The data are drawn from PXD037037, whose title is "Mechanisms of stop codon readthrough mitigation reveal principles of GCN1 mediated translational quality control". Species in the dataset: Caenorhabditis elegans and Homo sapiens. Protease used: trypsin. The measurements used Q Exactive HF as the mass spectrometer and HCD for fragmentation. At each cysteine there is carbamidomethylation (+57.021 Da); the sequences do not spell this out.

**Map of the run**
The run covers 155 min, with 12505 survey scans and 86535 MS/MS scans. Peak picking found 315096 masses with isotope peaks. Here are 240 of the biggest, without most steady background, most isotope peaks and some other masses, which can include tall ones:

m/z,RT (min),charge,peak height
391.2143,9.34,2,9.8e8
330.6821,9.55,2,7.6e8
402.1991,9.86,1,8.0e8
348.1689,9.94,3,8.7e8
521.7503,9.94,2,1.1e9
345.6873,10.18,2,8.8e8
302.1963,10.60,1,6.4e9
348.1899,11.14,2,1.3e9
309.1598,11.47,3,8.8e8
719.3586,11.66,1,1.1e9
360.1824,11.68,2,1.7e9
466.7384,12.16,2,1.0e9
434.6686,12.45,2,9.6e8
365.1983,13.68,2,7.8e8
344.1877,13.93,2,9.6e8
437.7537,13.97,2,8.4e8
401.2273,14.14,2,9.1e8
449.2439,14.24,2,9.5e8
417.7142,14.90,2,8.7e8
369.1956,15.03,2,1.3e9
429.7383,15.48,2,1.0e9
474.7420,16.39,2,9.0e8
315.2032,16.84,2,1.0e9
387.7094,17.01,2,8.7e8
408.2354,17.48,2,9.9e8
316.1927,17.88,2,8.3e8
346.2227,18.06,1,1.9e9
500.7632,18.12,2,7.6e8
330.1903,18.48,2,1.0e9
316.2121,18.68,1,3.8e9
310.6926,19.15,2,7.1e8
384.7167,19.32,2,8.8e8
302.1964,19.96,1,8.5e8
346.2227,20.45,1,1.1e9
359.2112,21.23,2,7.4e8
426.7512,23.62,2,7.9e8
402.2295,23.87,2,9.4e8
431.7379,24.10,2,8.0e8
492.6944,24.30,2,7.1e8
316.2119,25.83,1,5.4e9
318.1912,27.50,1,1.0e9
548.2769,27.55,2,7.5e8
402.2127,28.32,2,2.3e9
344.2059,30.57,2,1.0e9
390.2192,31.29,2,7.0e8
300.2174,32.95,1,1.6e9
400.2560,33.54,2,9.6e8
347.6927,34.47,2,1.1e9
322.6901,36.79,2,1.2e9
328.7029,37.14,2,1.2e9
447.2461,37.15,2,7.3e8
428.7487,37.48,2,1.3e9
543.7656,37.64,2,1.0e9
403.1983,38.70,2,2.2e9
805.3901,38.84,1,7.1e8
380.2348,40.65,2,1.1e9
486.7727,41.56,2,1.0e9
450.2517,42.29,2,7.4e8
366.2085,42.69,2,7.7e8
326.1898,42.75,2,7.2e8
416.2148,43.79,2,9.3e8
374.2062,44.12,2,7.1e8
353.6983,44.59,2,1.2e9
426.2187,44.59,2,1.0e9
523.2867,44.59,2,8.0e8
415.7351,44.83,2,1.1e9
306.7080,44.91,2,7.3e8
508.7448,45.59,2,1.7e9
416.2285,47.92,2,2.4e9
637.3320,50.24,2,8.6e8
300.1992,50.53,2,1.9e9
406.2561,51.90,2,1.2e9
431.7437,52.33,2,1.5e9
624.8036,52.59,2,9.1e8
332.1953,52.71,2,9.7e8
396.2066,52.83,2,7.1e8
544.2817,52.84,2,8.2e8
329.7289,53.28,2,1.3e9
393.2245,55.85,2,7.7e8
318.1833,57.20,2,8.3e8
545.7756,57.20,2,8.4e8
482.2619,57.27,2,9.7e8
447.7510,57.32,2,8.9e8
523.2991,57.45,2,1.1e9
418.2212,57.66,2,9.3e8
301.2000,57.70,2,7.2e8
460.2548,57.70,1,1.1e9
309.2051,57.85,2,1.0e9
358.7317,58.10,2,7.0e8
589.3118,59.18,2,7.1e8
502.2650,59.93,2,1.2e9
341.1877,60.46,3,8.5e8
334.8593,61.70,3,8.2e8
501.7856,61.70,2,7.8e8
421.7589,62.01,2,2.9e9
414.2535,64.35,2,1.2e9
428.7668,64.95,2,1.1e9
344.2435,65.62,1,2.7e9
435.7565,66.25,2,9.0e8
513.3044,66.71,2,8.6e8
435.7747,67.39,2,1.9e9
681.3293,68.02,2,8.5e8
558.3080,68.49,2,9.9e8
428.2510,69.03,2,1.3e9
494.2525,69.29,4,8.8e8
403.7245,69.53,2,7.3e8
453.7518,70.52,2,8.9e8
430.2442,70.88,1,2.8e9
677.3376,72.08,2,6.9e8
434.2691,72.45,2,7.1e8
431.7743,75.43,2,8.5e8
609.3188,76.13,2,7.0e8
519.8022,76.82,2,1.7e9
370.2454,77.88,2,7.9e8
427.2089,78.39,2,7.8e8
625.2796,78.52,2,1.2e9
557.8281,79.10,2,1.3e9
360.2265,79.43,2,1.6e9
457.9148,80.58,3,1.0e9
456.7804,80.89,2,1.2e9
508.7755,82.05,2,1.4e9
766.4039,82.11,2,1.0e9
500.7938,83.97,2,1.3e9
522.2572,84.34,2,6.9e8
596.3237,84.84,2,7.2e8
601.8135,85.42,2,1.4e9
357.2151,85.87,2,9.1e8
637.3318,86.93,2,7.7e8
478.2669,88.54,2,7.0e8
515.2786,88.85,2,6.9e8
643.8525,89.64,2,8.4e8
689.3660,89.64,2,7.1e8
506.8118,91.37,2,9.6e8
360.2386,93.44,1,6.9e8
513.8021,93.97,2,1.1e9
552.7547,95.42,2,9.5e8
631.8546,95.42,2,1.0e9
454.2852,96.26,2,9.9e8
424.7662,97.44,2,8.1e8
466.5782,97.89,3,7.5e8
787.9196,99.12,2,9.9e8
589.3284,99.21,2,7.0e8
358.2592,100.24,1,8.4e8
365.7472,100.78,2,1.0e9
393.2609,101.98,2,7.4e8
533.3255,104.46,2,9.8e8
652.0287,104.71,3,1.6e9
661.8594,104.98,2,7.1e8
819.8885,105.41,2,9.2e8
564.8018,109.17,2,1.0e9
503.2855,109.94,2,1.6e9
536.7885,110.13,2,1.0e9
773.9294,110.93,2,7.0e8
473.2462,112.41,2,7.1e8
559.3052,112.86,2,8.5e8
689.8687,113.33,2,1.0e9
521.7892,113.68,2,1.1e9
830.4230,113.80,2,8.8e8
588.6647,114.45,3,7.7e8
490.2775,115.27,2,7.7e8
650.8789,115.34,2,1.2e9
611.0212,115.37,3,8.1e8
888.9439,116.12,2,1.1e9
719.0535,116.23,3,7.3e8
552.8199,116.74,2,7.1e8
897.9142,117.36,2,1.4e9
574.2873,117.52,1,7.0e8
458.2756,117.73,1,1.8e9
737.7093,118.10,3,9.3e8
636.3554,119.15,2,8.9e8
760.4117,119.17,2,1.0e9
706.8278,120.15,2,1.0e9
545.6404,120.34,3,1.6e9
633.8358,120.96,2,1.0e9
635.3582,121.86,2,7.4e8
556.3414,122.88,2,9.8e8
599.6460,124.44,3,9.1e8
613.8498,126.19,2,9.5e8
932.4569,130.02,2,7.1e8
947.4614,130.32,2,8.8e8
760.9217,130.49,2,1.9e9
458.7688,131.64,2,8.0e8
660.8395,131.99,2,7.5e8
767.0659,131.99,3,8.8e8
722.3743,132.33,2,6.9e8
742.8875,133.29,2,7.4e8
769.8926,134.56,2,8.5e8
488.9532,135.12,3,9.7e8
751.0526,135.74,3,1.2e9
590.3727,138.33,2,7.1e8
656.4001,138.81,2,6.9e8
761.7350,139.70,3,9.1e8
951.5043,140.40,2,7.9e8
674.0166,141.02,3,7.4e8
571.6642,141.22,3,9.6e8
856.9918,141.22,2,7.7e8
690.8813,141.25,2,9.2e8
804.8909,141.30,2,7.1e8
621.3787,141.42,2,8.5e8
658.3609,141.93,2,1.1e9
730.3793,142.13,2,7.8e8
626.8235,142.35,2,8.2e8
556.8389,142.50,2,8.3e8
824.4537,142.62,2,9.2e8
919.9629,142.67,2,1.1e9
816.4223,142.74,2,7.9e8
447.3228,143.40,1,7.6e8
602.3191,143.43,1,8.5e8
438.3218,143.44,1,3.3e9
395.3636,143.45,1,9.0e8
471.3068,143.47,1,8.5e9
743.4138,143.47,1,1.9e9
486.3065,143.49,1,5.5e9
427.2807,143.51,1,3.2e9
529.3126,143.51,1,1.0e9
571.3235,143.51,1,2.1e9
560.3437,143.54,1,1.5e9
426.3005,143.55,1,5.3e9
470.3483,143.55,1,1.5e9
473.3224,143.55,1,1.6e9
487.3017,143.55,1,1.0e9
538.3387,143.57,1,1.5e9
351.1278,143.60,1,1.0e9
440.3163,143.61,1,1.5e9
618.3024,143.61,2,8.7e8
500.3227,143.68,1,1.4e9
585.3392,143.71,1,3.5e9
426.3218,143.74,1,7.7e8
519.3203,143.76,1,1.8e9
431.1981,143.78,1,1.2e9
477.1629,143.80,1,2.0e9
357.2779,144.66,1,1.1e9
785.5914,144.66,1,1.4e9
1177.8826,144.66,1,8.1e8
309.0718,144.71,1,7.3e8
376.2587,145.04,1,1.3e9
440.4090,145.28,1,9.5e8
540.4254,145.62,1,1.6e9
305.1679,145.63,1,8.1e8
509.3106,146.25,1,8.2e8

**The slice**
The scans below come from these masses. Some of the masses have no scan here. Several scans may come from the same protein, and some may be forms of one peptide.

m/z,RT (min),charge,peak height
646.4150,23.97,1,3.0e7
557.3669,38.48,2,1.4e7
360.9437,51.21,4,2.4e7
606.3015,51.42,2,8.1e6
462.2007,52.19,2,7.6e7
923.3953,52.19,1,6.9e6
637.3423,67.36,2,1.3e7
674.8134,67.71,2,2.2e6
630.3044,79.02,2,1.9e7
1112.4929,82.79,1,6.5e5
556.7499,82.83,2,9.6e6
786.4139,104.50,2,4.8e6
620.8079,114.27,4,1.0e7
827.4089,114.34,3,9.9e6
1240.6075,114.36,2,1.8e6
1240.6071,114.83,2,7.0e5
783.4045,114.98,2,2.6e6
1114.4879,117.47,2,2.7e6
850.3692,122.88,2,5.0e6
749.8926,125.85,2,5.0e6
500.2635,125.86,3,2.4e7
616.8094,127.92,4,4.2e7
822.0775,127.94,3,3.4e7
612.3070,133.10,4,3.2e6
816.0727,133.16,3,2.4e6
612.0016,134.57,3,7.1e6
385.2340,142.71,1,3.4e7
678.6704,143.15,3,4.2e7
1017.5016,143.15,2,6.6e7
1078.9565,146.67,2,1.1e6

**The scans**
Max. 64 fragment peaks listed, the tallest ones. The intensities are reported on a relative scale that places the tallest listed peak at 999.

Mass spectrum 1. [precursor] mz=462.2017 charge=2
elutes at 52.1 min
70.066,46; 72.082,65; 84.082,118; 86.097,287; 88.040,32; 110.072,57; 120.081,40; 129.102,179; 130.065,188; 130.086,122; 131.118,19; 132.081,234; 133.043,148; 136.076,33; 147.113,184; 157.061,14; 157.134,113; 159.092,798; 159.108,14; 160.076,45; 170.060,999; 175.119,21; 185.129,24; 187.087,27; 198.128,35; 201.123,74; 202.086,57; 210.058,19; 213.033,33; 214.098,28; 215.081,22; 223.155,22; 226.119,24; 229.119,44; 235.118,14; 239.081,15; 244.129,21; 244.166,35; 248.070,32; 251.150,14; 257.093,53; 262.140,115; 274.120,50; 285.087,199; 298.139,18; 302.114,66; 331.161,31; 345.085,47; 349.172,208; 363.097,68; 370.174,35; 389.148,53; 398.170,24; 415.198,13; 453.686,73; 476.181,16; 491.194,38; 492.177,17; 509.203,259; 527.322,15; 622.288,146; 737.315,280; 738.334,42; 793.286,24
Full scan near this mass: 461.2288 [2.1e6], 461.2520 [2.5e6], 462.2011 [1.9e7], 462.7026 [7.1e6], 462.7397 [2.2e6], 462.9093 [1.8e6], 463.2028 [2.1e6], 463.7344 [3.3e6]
Fragment ions:
- 147.113: y1 +K
- 262.140: y2 +D
- 349.172: y3 +S
- 509.203: y4 +C
- 622.288: y5 +I
- 737.315: y6 +D
- 302.114: b2 +WD
- 415.198: b3 +I
- 129.102: y1-H2O
- 130.086: y1-NH3
- 244.129: y2-H2O
- 331.161: y3-H2O
- 491.194: y4-H2O
- 492.177: y4-NH3
- 274.120: a2
- 453.686: precursor-NH3++
- 201.123: internal DI-CO
- 229.119: internal DI
- 248.070: internal CS
- 345.085: internal CSD-H2O
- 363.097: internal CSD
- 389.148: internal DIC
- 476.181: internal DICS
- 84.082: immonium K-NH3
- 86.097: immonium L/I
- 88.040: immonium D
- 133.043: immonium C(cam)
- 159.092: immonium W
Top candidate: WDICSDK, 99%
From: Serine carboxypeptidase ctsa-1.1 (ctsa-1.1, P52717)

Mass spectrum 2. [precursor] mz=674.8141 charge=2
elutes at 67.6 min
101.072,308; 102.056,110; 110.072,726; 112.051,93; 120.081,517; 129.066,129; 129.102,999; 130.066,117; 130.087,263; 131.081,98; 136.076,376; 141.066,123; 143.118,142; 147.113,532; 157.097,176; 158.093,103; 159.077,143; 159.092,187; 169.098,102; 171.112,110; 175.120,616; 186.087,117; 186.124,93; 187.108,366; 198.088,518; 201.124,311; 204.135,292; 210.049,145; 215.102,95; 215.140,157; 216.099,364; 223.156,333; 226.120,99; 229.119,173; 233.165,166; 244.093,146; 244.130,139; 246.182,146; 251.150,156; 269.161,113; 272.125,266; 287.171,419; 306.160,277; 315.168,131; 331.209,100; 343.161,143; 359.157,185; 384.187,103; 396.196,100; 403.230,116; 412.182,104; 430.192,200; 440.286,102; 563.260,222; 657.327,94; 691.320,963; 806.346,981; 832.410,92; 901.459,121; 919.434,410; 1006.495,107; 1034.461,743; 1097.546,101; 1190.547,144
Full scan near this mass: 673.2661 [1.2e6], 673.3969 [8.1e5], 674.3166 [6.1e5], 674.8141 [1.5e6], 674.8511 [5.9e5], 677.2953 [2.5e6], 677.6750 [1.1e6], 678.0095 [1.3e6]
Fragment ions:
- 175.120: y1 +R
- 306.160: y2 +M
- 563.260: y5 +GAE
- 691.320: y7 +GA
- 806.346: y8 +D
- 919.434: y9 +I
- 1034.461: y10 +D
- 1190.547: y12 +GV
- 159.077: b2 +AS
- 216.099: b3 +G
- 315.168: b4 +V
- 430.192: b5 +D
- 158.093: y1-NH3
- 141.066: b2-H2O
- 198.088: b3-H2O
- 412.182: b5-H2O
- 131.081: a2
- 287.171: a4
- 186.087: internal GAG
- 226.120: internal SGV-H2O
- 244.093: internal DGA
- 244.130: internal SGV
- 272.125: internal GVD
- 359.157: internal SGVD
- 102.056: immonium E
Top candidate: ASGVDIDGAGAEMR, 99%
From: Autophagy-related protein 9 (atg9, Q3T903)

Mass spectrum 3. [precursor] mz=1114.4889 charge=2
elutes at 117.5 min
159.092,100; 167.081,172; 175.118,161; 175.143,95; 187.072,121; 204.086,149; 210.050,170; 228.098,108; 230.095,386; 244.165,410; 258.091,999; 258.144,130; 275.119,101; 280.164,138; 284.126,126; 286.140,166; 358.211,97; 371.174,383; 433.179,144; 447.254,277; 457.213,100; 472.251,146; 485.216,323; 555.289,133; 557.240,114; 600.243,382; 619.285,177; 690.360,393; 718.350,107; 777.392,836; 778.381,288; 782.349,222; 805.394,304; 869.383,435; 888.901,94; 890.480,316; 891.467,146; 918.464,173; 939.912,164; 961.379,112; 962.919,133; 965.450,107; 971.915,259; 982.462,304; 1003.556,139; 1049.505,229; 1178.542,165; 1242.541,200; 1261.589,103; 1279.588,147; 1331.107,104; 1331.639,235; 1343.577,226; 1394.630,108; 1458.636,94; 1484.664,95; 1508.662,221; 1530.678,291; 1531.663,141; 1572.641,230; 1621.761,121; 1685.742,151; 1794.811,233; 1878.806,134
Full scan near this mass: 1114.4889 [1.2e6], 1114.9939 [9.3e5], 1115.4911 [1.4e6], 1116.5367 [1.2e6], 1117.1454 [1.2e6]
Fragment ions:
- 244.165: y2 +PK
- 358.211: y3 +N
- 472.251: y4 +N
- 619.285: y5 +M[Oxidation]
- 782.349: y6 +Y
- 869.383: y7 +S
- 982.462: y8 +L
- 1242.541: y10 +EM
- 1343.577: y11 +T
- 1458.636: y12 +D
- 1572.641: y13 +N
- 1685.742: y14 +L
- 971.915: y16++ +PC
- 187.072: b2 +AD
- 286.140: b3 +V
- 555.289: y5-CH4SO
- 718.350: y6-CH4SO
- 918.464: y8-CH4SO
- 965.450: y8-NH3
- 1049.505: y9-CH4SO
- 1178.542: y10-CH4SO
- 1279.588: y11-CH4SO
- 1394.630: y12-CH4SO
- 1508.662: y13-CH4SO
- 962.919: y16-H2O++
- 258.144: a3
- 371.174: internal PCL
- 485.216: internal PCLN
- 600.243: internal PCLND
Top candidate: ADVPCLNDTEMLSYM[Oxidation]NNPK, 99%
From: Serine carboxypeptidase ctsa-1.1 (ctsa-1.1, P52717)

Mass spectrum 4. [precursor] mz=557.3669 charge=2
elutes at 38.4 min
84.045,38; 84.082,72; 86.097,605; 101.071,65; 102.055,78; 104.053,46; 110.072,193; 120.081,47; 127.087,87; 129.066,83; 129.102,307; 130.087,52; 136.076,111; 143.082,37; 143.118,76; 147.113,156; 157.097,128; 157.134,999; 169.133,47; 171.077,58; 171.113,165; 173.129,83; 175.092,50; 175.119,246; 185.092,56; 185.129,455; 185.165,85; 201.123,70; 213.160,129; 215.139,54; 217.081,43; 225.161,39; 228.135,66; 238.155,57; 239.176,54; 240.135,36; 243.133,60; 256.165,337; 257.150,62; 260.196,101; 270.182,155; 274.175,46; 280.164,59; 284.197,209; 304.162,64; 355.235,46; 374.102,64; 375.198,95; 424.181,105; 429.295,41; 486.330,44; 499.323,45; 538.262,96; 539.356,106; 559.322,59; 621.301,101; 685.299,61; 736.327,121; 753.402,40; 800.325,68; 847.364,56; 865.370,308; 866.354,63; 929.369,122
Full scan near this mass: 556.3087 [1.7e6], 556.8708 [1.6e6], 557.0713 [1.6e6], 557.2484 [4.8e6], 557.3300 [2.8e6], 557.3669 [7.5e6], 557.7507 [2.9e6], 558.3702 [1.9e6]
Fragment ions: no assignments
Top candidate: not identified
Seems to contain ions of: AIEDM[Oxidation]YAER, charge 2, m/z 557.25; its peaks: y1 175.119, b2 185.129, y2 304.162, y3 375.198, y4 538.262, y5 685.299, y6 800.325, y7 929.369

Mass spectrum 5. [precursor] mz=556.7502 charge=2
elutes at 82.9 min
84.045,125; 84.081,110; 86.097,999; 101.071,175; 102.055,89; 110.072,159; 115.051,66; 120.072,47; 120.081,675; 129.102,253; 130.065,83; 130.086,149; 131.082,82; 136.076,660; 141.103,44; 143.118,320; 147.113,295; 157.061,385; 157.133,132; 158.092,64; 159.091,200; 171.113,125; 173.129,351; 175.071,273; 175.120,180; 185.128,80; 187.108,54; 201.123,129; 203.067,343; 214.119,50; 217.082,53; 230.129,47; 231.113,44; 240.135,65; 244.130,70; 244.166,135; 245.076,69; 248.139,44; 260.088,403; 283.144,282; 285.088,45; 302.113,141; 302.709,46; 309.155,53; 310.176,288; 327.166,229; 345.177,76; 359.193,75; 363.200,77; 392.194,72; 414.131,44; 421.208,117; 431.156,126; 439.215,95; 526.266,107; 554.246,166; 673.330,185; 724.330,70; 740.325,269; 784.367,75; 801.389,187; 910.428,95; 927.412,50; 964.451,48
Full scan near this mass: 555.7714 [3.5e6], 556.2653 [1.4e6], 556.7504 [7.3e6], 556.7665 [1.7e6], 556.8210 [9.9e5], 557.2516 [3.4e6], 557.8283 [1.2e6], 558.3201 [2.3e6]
Fragment ions:
- 147.113: y1 +K
- 310.176: y2 +Y
- 439.215: y3 +E
- 554.246: y4 +D
- 740.325: y5 +W
- 910.428: y7 +GL
- 203.067: b2 +SN[Deamidated]
- 260.088: b3 +G
- 129.102: y1-H2O
- 130.086: y1-NH3
- 421.208: y3-H2O
- 175.071: a2
- 143.118: internal GL-CO
- 171.113: internal GL
- 217.082: internal DE-CO
- 245.076: internal DE
- 302.113: internal WD
- 431.156: internal WDE
- 84.045: immonium E-H2O
- 84.081: immonium K-NH3
- 86.097: immonium L/I
- 102.055: immonium E
- 136.076: immonium Y
- 159.091: immonium W
Top candidate: SN[Deamidated]GLWDEYK, 98%
From: Nematode cuticle collagen N-terminal domain-containing protein (col-101, O45105) (or a close relative)

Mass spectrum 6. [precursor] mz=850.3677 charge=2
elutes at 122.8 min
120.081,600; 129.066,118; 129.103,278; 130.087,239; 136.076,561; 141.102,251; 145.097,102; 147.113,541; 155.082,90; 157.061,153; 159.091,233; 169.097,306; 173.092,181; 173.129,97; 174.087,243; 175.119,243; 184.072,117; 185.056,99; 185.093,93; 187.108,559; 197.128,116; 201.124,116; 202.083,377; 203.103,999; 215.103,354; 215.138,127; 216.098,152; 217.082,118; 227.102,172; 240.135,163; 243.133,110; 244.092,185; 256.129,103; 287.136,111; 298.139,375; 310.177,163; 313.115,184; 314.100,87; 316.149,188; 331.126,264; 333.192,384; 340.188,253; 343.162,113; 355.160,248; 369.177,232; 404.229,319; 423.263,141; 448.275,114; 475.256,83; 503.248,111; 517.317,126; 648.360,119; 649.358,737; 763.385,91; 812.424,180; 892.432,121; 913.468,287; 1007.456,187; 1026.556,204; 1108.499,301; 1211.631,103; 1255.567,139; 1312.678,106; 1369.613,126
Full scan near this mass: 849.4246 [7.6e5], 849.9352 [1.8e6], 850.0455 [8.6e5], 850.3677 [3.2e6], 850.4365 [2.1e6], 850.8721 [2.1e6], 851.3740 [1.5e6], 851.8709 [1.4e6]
Fragment ions:
- 147.113: y1 +K
- 333.192: y2 +W
- 404.229: y3 +A
- 517.317: y4 +L
- 648.360: y5 +M
- 763.385: y6 +D
- 892.432: y7 +E
- 1007.456: y8 +D
- 1108.499: y9 +T
- 1255.567: y10 +F
- 1369.613: y11 +N
- 202.083: b2 +NS
- 331.126: b3 +E
- 129.103: y1-H2O
- 130.087: y1-NH3
- 184.072: b2-H2O
- 185.056: b2-NH3
- 313.115: b3-H2O
- 314.100: b3-NH3
- 174.087: a2
- 120.081: immonium F
- 159.091: immonium W
Top candidate: NSENFTDEDMLAWK, 99%
From: Epoxide hydrolase 2 (ceeh-2, G5EDL5)

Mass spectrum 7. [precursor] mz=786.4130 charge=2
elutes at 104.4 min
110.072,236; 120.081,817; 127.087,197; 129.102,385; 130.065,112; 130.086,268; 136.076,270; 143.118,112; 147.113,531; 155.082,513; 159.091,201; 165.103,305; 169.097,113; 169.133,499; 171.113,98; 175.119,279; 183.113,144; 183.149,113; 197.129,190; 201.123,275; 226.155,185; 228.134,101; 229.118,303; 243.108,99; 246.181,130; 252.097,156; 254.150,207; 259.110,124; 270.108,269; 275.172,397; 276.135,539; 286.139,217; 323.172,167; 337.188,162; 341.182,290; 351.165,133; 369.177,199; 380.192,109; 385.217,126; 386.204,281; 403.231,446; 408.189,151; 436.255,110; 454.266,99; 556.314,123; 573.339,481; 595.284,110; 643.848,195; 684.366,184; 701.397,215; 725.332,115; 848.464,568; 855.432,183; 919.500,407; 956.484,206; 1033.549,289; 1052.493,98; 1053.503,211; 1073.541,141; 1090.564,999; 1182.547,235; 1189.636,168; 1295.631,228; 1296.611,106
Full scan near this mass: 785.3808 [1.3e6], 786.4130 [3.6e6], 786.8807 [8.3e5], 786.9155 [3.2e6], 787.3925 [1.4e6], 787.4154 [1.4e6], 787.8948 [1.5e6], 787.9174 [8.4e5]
Fragment ions:
- 147.113: y1 +K
- 275.172: y3 +GA
- 403.231: y4 +Q
- 573.339: y6 +GI
- 701.397: y7 +Q
- 848.464: y8 +F
- 919.500: y9 +A
- 1033.549: y10 +N
- 1090.564: y11 +G
- 1189.636: y12 +V
- 643.848: y13++ +P
- 229.118: b2 +ID
- 286.139: b3 +G
- 129.102: y1-H2O
- 130.086: y1-NH3
- 385.217: y4-H2O
- 386.204: y4-NH3
- 556.314: y6-NH3
- 684.366: y7-NH3
- 1073.541: y11-NH3
- 201.123: a2
- 127.087: internal GP-CO
- 143.118: internal GI-CO
- 155.082: internal GP
- 169.133: internal PV-CO
- 171.113: internal GI
- 197.129: internal PV
- 243.108: internal GNA
- 254.150: internal GPV
- 270.108: internal DGP
- 276.135: internal FQ
- 369.177: internal DGPV
- 120.081: immonium F
Top candidate: IDGPVGNAFQGIQGAK, 99%
From: Autophagy-related protein 9 (atg9, Q3T903)

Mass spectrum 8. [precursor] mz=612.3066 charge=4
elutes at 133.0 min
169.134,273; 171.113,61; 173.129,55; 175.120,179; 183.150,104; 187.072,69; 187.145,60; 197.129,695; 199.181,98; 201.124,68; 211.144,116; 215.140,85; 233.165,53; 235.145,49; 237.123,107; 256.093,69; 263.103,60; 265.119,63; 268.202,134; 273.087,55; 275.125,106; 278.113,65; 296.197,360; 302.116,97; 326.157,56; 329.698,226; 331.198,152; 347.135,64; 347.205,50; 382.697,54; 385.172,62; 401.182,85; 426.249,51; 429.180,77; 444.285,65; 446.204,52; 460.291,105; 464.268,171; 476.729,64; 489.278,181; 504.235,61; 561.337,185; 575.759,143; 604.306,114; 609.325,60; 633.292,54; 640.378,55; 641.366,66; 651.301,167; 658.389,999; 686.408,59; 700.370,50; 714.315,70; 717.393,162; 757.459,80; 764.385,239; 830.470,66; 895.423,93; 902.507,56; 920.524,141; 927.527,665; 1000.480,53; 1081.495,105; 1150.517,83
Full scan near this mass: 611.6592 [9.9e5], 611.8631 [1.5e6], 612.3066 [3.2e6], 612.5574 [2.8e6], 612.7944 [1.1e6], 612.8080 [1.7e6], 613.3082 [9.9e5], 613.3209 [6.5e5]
Fragment ions:
- 175.120: y1 +R
- 347.205: y3 +TA
- 460.291: y4 +L
- 561.337: y5 +T
- 658.389: y6 +P
- 329.698: y6++
- 757.459: y7 +V
- 920.524: y8 +Y
- 275.125: b2 +HH
- 504.235: b4 +QT
- 651.301: b5 +F
- 326.157: b5++
- 764.385: b6 +I
- 382.697: b6++
- 895.423: b7 +M
- 476.729: b8++ +G
- 1081.495: b9 +E
- 1150.517: b10 +S[Dehydrated]
- 575.759: b10++
- 714.315: b13++ +YGG
- 640.378: y6-H2O
- 641.366: y6-NH3
- 902.507: y8-H2O
- 385.172: b3-H2O
- 633.292: b5-H2O
- 169.134: internal VP-CO
- 187.072: internal GE
- 187.145: internal TL-CO
- 197.129: internal VP
- 215.140: internal TL
- 256.093: internal GES[Dehydrated]
- 278.113: internal YGG
- 347.135: internal S[Dehydrated]YGG
Top candidate: HHQTFIMGES[Dehydrated]YGGVYVPTLTAR, 85%; else HHQTFIMGE[Dehydrated]SYGGVYVPTLTAR, 5%
Positional isomers that this scan does not fully resolve.
From: Serine carboxypeptidase ctsa-1.1 (ctsa-1.1, P52717)

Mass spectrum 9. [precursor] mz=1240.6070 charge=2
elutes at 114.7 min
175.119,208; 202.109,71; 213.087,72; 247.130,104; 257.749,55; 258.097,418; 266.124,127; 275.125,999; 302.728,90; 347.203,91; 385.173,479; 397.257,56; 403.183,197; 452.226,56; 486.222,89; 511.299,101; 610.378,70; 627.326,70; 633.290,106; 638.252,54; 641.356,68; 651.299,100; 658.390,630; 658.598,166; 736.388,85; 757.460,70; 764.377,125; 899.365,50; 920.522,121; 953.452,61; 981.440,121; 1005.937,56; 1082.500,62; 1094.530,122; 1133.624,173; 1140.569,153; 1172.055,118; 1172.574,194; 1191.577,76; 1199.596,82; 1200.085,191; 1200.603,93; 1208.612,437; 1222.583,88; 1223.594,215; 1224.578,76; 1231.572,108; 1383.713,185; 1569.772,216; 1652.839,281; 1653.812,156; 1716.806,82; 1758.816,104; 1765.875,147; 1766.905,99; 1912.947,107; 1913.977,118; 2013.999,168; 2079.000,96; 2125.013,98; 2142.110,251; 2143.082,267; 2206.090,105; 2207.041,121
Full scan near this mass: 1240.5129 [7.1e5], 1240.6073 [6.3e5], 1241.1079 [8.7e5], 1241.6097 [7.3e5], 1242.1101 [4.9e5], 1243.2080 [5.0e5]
Against scan 8, the neutral mass is about 34.00 Da heavier. Recurring here: scan 8's b2, b5, b6, y1, y3, y6, y7 and y8.
Fragment ions:
- 175.119: y1 +R
- 347.203: y3 +TA
- 658.390: y6 +PTL
- 757.460: y7 +V
- 920.522: y8 +Y
- 1133.624: y11 +GGV
- 1383.713: y13 +SY
- 1569.772: y15 +GE
- 1716.806: y16 +M[Oxidation]
- 2206.090: y20
- 1172.055: y21++ +H
- 275.125: b2 +HH
- 403.183: b3 +Q
- 651.299: b5 +TF
- 764.377: b6 +I
- 641.356: y6-NH3
- 1094.530: y20-H2O++
- 385.173: b3-H2O
- 486.222: b4-H2O
- 633.290: b5-H2O
- 1758.816: b16-CH4SO
- 247.130: a2
- 736.388: a6
- 266.124: internal HQ
Top candidate: HHQTFIM[Oxidation]GESYGGVYVPTLTAR, 99%
From: Serine carboxypeptidase ctsa-1.1 (ctsa-1.1, P52717)

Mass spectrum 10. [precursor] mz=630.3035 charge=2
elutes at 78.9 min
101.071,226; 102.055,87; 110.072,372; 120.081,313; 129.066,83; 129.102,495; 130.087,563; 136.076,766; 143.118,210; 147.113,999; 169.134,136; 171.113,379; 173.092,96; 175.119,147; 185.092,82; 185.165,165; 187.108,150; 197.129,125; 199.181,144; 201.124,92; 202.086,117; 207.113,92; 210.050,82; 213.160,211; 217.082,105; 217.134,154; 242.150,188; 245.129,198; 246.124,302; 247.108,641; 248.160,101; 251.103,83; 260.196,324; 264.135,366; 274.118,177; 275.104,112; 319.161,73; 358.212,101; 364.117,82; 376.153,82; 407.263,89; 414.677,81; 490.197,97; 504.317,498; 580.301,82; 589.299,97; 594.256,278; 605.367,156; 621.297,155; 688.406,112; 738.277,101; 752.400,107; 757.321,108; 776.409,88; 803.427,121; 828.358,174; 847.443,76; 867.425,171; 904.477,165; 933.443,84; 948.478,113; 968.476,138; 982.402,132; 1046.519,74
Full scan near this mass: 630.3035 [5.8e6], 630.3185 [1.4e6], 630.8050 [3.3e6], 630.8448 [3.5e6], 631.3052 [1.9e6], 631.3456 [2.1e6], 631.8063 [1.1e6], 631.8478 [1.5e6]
Fragment ions:
- 147.113: y1 +K
- 260.196: y2 +I
- 407.263: y3 +F
- 504.317: y4 +P
- 605.367: y5 +T
- 752.400: y6 +M[Oxidation]
- 867.425: y7 +D
- 968.476: y8 +T
- 129.102: y1-H2O
- 130.087: y1-NH3
- 688.406: y6-CH4SO
- 803.427: y7-CH4SO
- 904.477: y8-CH4SO
- 274.118: b2-H2O
- 275.104: b2-NH3
- 376.153: b3-NH3
- 490.197: b4-H2O
- 738.277: b6-H2O
- 982.402: b8-H2O
- 101.071: a1
- 264.135: a2
- 621.297: precursor-H2O++
- 217.082: internal TD
- 217.134: internal PF-CO
- 245.129: internal PF
- 358.212: internal PFI
- 364.117: internal TDM[Oxidation]
- 120.081: immonium F
- 136.076: immonium Y
Top candidate: QYTDM[Oxidation]TPFIK, 99%
From: Serine carboxypeptidase ctsa-1.1 (ctsa-1.1, P52717)

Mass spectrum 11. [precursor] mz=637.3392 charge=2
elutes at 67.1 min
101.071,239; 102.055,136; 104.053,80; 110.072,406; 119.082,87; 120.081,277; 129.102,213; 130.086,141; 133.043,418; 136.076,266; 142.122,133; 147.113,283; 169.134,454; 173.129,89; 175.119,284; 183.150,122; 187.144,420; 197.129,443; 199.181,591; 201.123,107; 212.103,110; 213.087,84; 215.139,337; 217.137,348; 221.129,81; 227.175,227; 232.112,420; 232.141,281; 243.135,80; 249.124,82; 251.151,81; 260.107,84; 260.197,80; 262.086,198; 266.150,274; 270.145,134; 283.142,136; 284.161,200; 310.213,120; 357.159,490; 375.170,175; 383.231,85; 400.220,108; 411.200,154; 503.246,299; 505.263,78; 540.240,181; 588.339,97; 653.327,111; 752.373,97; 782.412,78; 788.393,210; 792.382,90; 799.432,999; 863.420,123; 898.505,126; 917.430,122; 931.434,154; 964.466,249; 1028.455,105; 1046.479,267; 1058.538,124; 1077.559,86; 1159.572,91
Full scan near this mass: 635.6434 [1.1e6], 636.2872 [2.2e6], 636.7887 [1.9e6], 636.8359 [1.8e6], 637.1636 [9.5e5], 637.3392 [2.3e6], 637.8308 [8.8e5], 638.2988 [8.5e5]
Fragment ions: no assignments
Top candidate: unknown

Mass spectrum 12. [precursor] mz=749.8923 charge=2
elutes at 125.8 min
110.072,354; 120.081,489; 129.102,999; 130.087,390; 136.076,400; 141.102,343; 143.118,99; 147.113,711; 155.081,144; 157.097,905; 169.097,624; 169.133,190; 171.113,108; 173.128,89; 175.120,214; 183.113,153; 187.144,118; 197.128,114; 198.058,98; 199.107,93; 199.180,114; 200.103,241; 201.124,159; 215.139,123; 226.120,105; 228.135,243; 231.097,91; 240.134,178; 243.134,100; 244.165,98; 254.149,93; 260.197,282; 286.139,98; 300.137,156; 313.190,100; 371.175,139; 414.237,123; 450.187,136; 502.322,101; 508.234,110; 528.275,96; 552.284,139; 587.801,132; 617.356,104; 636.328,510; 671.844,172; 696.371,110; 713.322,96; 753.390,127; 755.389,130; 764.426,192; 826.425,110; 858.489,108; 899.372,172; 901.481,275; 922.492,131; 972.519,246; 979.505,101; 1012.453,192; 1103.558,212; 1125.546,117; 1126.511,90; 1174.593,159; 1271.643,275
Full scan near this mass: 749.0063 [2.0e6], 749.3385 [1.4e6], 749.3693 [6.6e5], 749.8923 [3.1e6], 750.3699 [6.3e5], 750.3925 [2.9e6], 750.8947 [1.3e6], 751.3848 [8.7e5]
Fragment ions:
- 147.113: y1 +K
- 260.197: y2 +L
- 502.322: y4 +EL
- 617.356: y5 +D
- 764.426: y6 +F
- 901.481: y7 +H
- 972.519: y8 +A
- 1103.558: y9 +M
- 552.284: y9++
- 1174.593: y10 +A
- 587.801: y10++
- 1271.643: y11 +P
- 636.328: y11++
- 671.844: y12++ +A
- 157.097: b2 +GV
- 228.135: b3 +A
- 1126.511: b11
- 130.087: y1-NH3
- 129.102: a2
- 141.102: internal AP-CO
- 143.118: internal VA-CO
- 169.097: internal AP
- 171.113: internal VA
- 215.139: internal EL-CO
- 240.134: internal APA
- 243.134: internal EL
- 300.137: internal PAM
- 371.175: internal APAM
- 508.234: internal PAMAH
- 110.072: immonium H
- 120.081: immonium F
Top candidate: GVAPAMAHFDELLK, 99%
From: Serine carboxypeptidase ctsa-1.1 (ctsa-1.1, P52717)

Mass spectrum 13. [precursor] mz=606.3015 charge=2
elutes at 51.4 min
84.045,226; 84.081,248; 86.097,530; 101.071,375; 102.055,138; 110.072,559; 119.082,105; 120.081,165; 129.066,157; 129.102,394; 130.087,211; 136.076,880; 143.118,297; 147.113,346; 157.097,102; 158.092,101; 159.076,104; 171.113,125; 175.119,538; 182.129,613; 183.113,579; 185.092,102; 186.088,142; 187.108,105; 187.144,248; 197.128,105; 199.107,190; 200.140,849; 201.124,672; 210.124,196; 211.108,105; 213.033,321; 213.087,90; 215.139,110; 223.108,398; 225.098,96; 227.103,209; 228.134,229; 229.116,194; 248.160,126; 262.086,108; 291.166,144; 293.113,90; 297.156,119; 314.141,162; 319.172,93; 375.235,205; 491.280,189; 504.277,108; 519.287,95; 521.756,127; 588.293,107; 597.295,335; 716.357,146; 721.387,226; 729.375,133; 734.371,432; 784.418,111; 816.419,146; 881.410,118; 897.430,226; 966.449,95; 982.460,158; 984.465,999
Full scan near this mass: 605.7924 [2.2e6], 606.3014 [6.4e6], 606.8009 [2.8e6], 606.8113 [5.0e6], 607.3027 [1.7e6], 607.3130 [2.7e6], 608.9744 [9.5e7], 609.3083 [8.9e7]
Fragment ions:
- 175.119: y1 +R
- 375.235: y3 +SL
- 504.277: y4 +E
- 734.371: y6 +ET
- 897.430: y7 +Y
- 984.465: y8 +S
- 228.134: b2 +QV
- 158.092: y1-NH3
- 716.357: y6-H2O
- 966.449: y8-H2O
- 210.124: b2-H2O
- 211.108: b2-NH3
- 297.156: b3-H2O
- 101.071: a1
- 200.140: a2
- 597.295: precursor-H2O++
- 183.113: internal SL-H2O
- 187.108: internal VS
- 201.124: internal SL
- 293.113: internal YE
- 84.045: immonium E-H2O
- 86.097: immonium L/I
- 102.055: immonium E
- 136.076: immonium Y
Top candidate: QVSYETESLR, 99%
From: Nematode cuticle collagen N-terminal domain-containing protein (col-101, O45105)

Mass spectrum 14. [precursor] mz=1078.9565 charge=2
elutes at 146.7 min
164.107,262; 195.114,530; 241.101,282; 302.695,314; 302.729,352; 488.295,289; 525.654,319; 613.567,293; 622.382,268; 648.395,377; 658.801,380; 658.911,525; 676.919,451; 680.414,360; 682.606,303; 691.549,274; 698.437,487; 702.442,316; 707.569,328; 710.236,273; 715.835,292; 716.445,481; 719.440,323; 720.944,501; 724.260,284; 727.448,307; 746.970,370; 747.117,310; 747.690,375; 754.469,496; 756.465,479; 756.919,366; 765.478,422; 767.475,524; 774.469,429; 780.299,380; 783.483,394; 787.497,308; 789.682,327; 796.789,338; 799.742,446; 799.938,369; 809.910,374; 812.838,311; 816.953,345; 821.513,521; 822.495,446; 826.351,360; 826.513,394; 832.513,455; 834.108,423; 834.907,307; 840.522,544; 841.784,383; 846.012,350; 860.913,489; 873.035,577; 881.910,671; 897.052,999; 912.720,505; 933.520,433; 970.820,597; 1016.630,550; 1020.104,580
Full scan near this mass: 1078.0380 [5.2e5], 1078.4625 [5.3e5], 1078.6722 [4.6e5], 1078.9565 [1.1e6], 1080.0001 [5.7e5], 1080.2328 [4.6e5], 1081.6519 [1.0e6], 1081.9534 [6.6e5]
Fragment ions:
- 780.299: y6
Top candidate: EQGSDEISHHEKMEEEDK, 60%
From: Caldesmon (CALD1, Q05682, Homo sapiens), if the peptide is right

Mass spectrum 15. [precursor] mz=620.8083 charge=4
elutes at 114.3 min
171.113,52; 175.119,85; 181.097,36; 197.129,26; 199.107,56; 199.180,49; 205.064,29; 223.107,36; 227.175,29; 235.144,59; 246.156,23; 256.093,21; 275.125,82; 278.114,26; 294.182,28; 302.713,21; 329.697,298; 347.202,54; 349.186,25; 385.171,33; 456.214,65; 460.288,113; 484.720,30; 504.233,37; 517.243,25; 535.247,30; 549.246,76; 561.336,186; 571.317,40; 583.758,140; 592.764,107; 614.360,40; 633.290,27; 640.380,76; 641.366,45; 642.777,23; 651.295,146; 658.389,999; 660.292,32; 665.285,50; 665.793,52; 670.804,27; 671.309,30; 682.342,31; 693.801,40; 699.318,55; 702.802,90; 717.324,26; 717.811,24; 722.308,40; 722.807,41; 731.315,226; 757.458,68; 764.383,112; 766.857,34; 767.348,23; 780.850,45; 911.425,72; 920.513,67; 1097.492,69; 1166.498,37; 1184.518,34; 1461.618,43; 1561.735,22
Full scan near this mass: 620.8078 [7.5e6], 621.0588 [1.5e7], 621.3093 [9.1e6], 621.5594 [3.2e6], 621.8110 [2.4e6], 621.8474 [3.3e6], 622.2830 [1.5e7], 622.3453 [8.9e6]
Same neutral mass as scan 9, in a different charge state and at about the same time. The peaks in common include scan 9's b2, b5, b6, y1, y3, y6, y7 and y8.
Fragment ions:
- 175.119: y1 +R
- 246.156: y2 +A
- 347.202: y3 +T
- 460.288: y4 +L
- 561.336: y5 +T
- 658.389: y6 +P
- 329.697: y6++
- 757.458: y7 +V
- 920.513: y8 +Y
- 275.125: b2 +HH
- 504.233: b4 +QT
- 651.295: b5 +F
- 764.383: b6 +I
- 911.425: b7 +M[Oxidation]
- 456.214: b7++
- 484.720: b8++ +G
- 1097.492: b9 +E
- 549.246: b9++
- 1184.518: b10 +S
- 592.764: b10++
- 702.802: b12++ +YG
- 1461.618: b13 +G
- 731.315: b13++
- 780.850: b14++ +V
- 640.380: y6-H2O
- 641.366: y6-NH3
- 385.171: b3-H2O
- 633.290: b5-H2O
- 1166.498: b10-H2O
- 583.758: b10-H2O++
- 665.285: b11-H2O++
- 693.801: b12-H2O++
- 722.308: b13-H2O++
- 722.807: b13-NH3++
- 171.113: internal PT-CO
- 181.097: internal PT-H2O
- 197.129: internal VP
- 199.107: internal PT
- 205.064: internal M[Oxidation]G
- 278.114: internal YGG
Top candidate: HHQTFIM[Oxidation]GESYGGVYVPTLTAR, 99%
From: Serine carboxypeptidase ctsa-1.1 (ctsa-1.1, P52717)

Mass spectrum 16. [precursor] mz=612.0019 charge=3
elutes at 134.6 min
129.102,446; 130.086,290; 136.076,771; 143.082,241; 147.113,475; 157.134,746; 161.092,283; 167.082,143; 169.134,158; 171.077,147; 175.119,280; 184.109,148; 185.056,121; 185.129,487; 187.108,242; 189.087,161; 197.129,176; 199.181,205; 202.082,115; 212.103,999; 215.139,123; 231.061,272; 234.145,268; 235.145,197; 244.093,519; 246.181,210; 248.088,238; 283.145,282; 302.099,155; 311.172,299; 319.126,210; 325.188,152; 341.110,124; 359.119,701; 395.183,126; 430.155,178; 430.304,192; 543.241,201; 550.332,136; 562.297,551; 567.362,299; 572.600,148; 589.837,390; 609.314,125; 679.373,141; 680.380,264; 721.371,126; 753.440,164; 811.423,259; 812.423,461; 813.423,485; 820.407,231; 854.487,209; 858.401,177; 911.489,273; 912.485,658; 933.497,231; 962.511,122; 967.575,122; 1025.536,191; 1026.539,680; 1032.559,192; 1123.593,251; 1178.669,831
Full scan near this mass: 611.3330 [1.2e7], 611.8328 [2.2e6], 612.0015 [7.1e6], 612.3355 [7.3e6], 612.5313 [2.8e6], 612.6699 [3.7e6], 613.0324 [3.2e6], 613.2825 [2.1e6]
Fragment ions:
- 147.113: y1 +K
- 246.181: y2 +V
- 430.304: y4 +AI
- 567.362: y5 +H
- 753.440: y6 +W
- 854.487: y7 +T
- 967.575: y8 +L
- 1178.669: y10 +PN
- 589.837: y10++
- 185.129: b2 +IA
- 543.241: b5 +DDQ
- 129.102: y1-H2O
- 130.086: y1-NH3
- 550.332: y5-NH3
- 157.134: a2
- 302.099: internal ADD
- 325.188: internal LPN
- 359.119: internal DDQ
- 395.183: internal WHA
- 430.155: internal ADDQ
Top candidate: IADDQLPNLTWHAIVK, 99%
From: Autophagy-related protein 9 (atg9, Q3T903)

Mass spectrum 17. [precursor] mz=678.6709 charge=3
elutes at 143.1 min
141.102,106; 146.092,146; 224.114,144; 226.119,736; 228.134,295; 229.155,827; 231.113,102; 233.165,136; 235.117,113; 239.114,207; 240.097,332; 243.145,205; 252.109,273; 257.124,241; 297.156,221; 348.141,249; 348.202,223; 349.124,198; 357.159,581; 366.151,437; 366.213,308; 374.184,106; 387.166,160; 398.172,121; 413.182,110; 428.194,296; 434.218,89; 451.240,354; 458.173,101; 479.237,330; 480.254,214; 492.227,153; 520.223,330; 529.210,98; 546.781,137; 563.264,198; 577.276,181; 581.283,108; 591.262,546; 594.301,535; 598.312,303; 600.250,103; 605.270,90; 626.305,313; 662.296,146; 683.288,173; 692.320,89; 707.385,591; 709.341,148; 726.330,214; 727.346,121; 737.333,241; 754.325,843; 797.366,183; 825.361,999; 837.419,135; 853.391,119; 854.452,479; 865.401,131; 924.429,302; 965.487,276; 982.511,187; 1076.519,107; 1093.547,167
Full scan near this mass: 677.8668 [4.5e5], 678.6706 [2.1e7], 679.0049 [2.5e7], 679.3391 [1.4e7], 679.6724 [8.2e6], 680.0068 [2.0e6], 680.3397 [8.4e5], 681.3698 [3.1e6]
Fragment ions:
- 229.155: y2 +PL
- 366.213: y3 +H
- 480.254: y4 +N
- 594.301: y5 +N
- 707.385: y6 +L
- 854.452: y7 +F
- 982.511: y8 +Q
- 297.156: b3 +APQ
- 428.194: b4 +M
- 591.262: b5 +Y
- 754.325: b6 +Y
- 825.361: b7 +A
- 924.429: b8 +V
- 348.202: y3-H2O
- 577.276: y5-NH3
- 837.419: y7-NH3
- 965.487: y8-NH3
- 1093.547: y9-NH3
- 141.102: a2
- 563.264: a5
- 726.330: a6
- 797.366: a7
- 224.114: internal NH-CO
- 226.119: internal PQ
- 228.134: internal VQ
- 252.109: internal NH
- 257.124: internal QQ
- 357.159: internal PQM
- 366.151: internal NNH
- 398.172: internal YYA
- 458.173: internal MYY
- 479.237: internal LNNH
- 520.223: internal PQMY
- 529.210: internal MYYA
- 683.288: internal PQMYY
Top candidate: APQMYYAVQQFLNNHPL, 99%
From: Serine carboxypeptidase ctsa-1.1 (ctsa-1.1, P52717)

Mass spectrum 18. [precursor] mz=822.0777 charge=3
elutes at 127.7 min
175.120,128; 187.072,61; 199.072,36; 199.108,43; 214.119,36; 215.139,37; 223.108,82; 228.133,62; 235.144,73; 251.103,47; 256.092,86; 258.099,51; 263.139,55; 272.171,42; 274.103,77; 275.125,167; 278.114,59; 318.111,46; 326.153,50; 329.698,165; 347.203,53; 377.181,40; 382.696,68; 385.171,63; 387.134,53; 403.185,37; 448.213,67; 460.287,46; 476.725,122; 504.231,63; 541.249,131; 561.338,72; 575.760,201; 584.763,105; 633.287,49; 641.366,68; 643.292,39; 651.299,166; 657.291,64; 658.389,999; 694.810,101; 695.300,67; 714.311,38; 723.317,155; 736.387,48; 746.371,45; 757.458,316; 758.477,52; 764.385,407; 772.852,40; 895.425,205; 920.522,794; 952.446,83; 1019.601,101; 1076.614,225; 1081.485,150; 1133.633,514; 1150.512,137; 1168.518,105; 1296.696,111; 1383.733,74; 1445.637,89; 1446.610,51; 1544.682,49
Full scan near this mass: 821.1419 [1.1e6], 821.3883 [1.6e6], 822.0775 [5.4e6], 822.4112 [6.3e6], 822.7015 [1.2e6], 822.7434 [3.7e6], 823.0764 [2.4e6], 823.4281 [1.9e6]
Relative to scan 9, this peptide measures about 15.99 Da lighter. Shared peaks include that scan's b6, y1, y3, y6, y7, y8, y11 and y13.
Fragment ions:
- 175.120: y1 +R
- 347.203: y3 +TA
- 460.287: y4 +L
- 561.338: y5 +T
- 658.389: y6 +P
- 329.698: y6++
- 757.458: y7 +V
- 920.522: y8 +Y
- 1019.601: y9 +V
- 1076.614: y10 +G
- 1133.633: y11 +G
- 1296.696: y12 +Y
- 1383.733: y13 +S
- 275.125: b2 +HH
- 403.185: b3 +Q
- 504.231: b4 +T
- 651.299: b5 +F
- 326.153: b5++
- 764.385: b6 +I
- 382.696: b6++
- 895.425: b7 +M
- 448.213: b7++
- 952.446: b8 +G
- 476.725: b8++
- 1081.485: b9 +E
- 541.249: b9++
- 1168.518: b10 +S
- 584.763: b10++
- 694.810: b12++ +YG
- 1445.637: b13 +G
- 723.317: b13++
- 1544.682: b14 +V
- 772.852: b14++
- 641.366: y6-NH3
- 385.171: b3-H2O
- 633.287: b5-H2O
- 746.371: b6-H2O
- 1150.512: b10-H2O
- 575.760: b10-H2O++
- 657.291: b11-H2O++
- 714.311: b13-H2O++
- 736.387: a6
- 187.072: internal GE
- 199.108: internal PT
- 214.119: internal GGV
- 215.139: internal TL
- 223.108: internal SY-CO
- 235.144: internal VY-CO
- 251.103: internal SY
- 256.092: internal GES-H2O
- 263.139: internal VY
- 274.103: internal GES
- 278.114: internal YGG
- 318.111: internal MGE
- 377.181: internal QTF
Top candidate: HHQTFIMGESYGGVYVPTLTAR, 99%
From: Serine carboxypeptidase ctsa-1.1 (ctsa-1.1, P52717)

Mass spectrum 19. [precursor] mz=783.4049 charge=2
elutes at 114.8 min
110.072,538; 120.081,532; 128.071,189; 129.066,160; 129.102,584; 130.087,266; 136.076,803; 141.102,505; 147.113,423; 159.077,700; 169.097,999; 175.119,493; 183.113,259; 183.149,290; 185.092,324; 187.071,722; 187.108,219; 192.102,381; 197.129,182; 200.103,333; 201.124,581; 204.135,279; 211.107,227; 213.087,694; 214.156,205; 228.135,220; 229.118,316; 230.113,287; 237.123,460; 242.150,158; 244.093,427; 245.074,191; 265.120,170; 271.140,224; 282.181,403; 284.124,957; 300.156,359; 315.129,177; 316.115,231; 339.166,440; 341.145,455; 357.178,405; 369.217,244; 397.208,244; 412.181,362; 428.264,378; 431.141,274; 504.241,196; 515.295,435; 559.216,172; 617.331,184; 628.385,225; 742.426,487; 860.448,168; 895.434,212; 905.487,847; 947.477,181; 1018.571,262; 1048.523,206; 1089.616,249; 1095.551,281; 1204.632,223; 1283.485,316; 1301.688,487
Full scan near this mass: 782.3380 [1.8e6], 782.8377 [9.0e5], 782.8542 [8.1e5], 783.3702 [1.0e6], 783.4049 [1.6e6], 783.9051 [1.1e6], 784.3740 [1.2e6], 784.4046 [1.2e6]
Fragment ions:
- 175.119: y1 +R
- 428.264: y4 +PGV
- 515.295: y5 +S
- 628.385: y6 +L
- 742.426: y7 +N
- 905.487: y8 +Y
- 1018.571: y9 +L
- 1089.616: y10 +A
- 1204.632: y11 +D
- 1301.688: y12 +P
- 265.120: b2 +YT
- 237.123: a2
- 284.124: internal PDA
- 300.156: internal DAL
- 397.208: internal PDAL
- 136.076: immonium Y
Top candidate: YTPDALYNLSPGVR, 99%
From: phenylalanine--tRNA ligase (fars-2, G5ECI8)

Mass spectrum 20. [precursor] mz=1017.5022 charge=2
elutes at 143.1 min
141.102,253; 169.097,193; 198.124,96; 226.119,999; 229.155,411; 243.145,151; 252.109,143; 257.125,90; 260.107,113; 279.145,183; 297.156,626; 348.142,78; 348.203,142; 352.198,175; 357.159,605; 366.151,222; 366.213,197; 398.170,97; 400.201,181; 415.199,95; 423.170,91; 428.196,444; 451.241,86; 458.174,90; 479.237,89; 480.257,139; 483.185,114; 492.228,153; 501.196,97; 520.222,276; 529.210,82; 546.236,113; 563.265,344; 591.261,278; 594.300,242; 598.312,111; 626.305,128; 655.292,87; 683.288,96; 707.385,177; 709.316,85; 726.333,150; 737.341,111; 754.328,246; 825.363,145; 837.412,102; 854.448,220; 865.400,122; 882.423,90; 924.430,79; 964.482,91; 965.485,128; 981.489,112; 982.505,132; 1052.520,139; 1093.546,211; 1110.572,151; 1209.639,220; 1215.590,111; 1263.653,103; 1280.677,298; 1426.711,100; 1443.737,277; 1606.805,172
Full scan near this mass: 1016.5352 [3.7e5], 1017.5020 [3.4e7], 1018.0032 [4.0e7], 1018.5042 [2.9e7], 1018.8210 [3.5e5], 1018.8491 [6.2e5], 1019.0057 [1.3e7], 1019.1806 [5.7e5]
Same neutral mass as scan 17, in a different charge state and at about the same time. Shared peaks include scan 17's b8, y2, y3, y4, y5, y6, y7 and y8.
Fragment ions:
- 229.155: y2 +PL
- 366.213: y3 +H
- 480.257: y4 +N
- 594.300: y5 +N
- 707.385: y6 +L
- 854.448: y7 +F
- 982.505: y8 +Q
- 1110.572: y9 +Q
- 1209.639: y10 +V
- 1280.677: y11 +A
- 1443.737: y12 +Y
- 1606.805: y13 +Y
- 169.097: b2 +AP
- 297.156: b3 +Q
- 428.196: b4 +M
- 591.261: b5 +Y
- 754.328: b6 +Y
- 825.363: b7 +A
- 924.430: b8 +V
- 348.203: y3-H2O
- 965.485: y8-NH3
- 1093.546: y9-NH3
- 1263.653: y11-NH3
- 1426.711: y12-NH3
- 279.145: b3-H2O
- 141.102: a2
- 400.201: a4
- 563.265: a5
- 726.333: a6
- 198.124: internal PQ-CO
- 226.119: internal PQ
- 252.109: internal NH
- 257.125: internal QQ
- 260.107: internal QM
- 357.159: internal PQM
- 366.151: internal NNH
- 398.170: internal YYA
- 423.170: internal QMY
- 458.174: internal MYY
- 479.237: internal LNNH
- 520.222: internal PQMY
- 529.210: internal MYYA
- 683.288: internal PQMYY
Top candidate: APQMYYAVQQFLNNHPL, 99%
From: Serine carboxypeptidase ctsa-1.1 (ctsa-1.1, P52717)

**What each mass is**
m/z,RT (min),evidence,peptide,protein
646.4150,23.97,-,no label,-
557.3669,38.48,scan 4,no label,-
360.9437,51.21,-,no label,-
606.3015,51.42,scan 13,QVSYETESLR,col-101
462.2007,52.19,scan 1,WDICSDK,ctsa-1.1
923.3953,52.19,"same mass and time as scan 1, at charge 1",WDICSDK,ctsa-1.1
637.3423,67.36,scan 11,no label,-
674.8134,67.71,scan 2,ASGVDIDGAGAEMR,atg9
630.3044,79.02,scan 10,QYTDM[Oxidation]TPFIK,ctsa-1.1
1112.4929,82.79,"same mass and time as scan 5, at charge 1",SN[Deamidated]GLWDEYK,col-101 (or a close relative)
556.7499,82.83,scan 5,SN[Deamidated]GLWDEYK,col-101 (or a close relative)
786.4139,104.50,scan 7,IDGPVGNAFQGIQGAK,atg9
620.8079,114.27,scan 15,HHQTFIM[Oxidation]GESYGGVYVPTLTAR,ctsa-1.1
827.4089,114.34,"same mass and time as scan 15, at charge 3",HHQTFIM[Oxidation]GESYGGVYVPTLTAR,ctsa-1.1
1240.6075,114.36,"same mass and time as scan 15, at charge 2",HHQTFIM[Oxidation]GESYGGVYVPTLTAR,ctsa-1.1
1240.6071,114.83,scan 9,HHQTFIM[Oxidation]GESYGGVYVPTLTAR,ctsa-1.1
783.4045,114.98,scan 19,YTPDALYNLSPGVR,fars-2
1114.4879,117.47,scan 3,ADVPCLNDTEMLSYM[Oxidation]NNPK,ctsa-1.1
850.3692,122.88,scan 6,NSENFTDEDMLAWK,ceeh-2
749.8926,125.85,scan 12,GVAPAMAHFDELLK,ctsa-1.1
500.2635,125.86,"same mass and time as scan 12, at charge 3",GVAPAMAHFDELLK,ctsa-1.1
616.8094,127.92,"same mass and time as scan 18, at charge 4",HHQTFIMGESYGGVYVPTLTAR,ctsa-1.1
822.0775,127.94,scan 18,HHQTFIMGESYGGVYVPTLTAR,ctsa-1.1
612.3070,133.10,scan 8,HHQTFIMGES[Dehydrated]YGGVYVPTLTAR (site uncertain),ctsa-1.1
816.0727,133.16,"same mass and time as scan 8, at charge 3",HHQTFIMGES[Dehydrated]YGGVYVPTLTAR (site uncertain),ctsa-1.1
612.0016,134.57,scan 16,IADDQLPNLTWHAIVK,atg9
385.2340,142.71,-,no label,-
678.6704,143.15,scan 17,APQMYYAVQQFLNNHPL,ctsa-1.1
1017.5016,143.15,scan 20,APQMYYAVQQFLNNHPL,ctsa-1.1
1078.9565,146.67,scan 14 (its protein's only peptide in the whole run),EQGSDEISHHEKMEEEDK (uncertain),"CALD1, if the peptide is right (rests on one peptide)"

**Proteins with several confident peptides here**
- Scans 1, 3, 8, 9, 10, 12, 15, 17, 18 and 20: 6 peptides of Serine carboxypeptidase ctsa-1.1 (ctsa-1.1, P52717). These scans cover residues 153-174, 286-299, 322-340, 354-360, 368-377 and 453-469 of its 469 residues.
- Scans 2, 7 and 16: 3 peptides of Autophagy-related protein 9 (atg9, Q3T903). These scans cover residues 258-273, 756-771 and 798-811 of its 947 residues.
- Scans 5 and 13: 2 peptides of Nematode cuticle collagen N-terminal domain-containing protein (col-101, O45105). These scans cover residues 21-30 and 76-84 of its 327 residues. 1 of the peptides could also come from a close relative.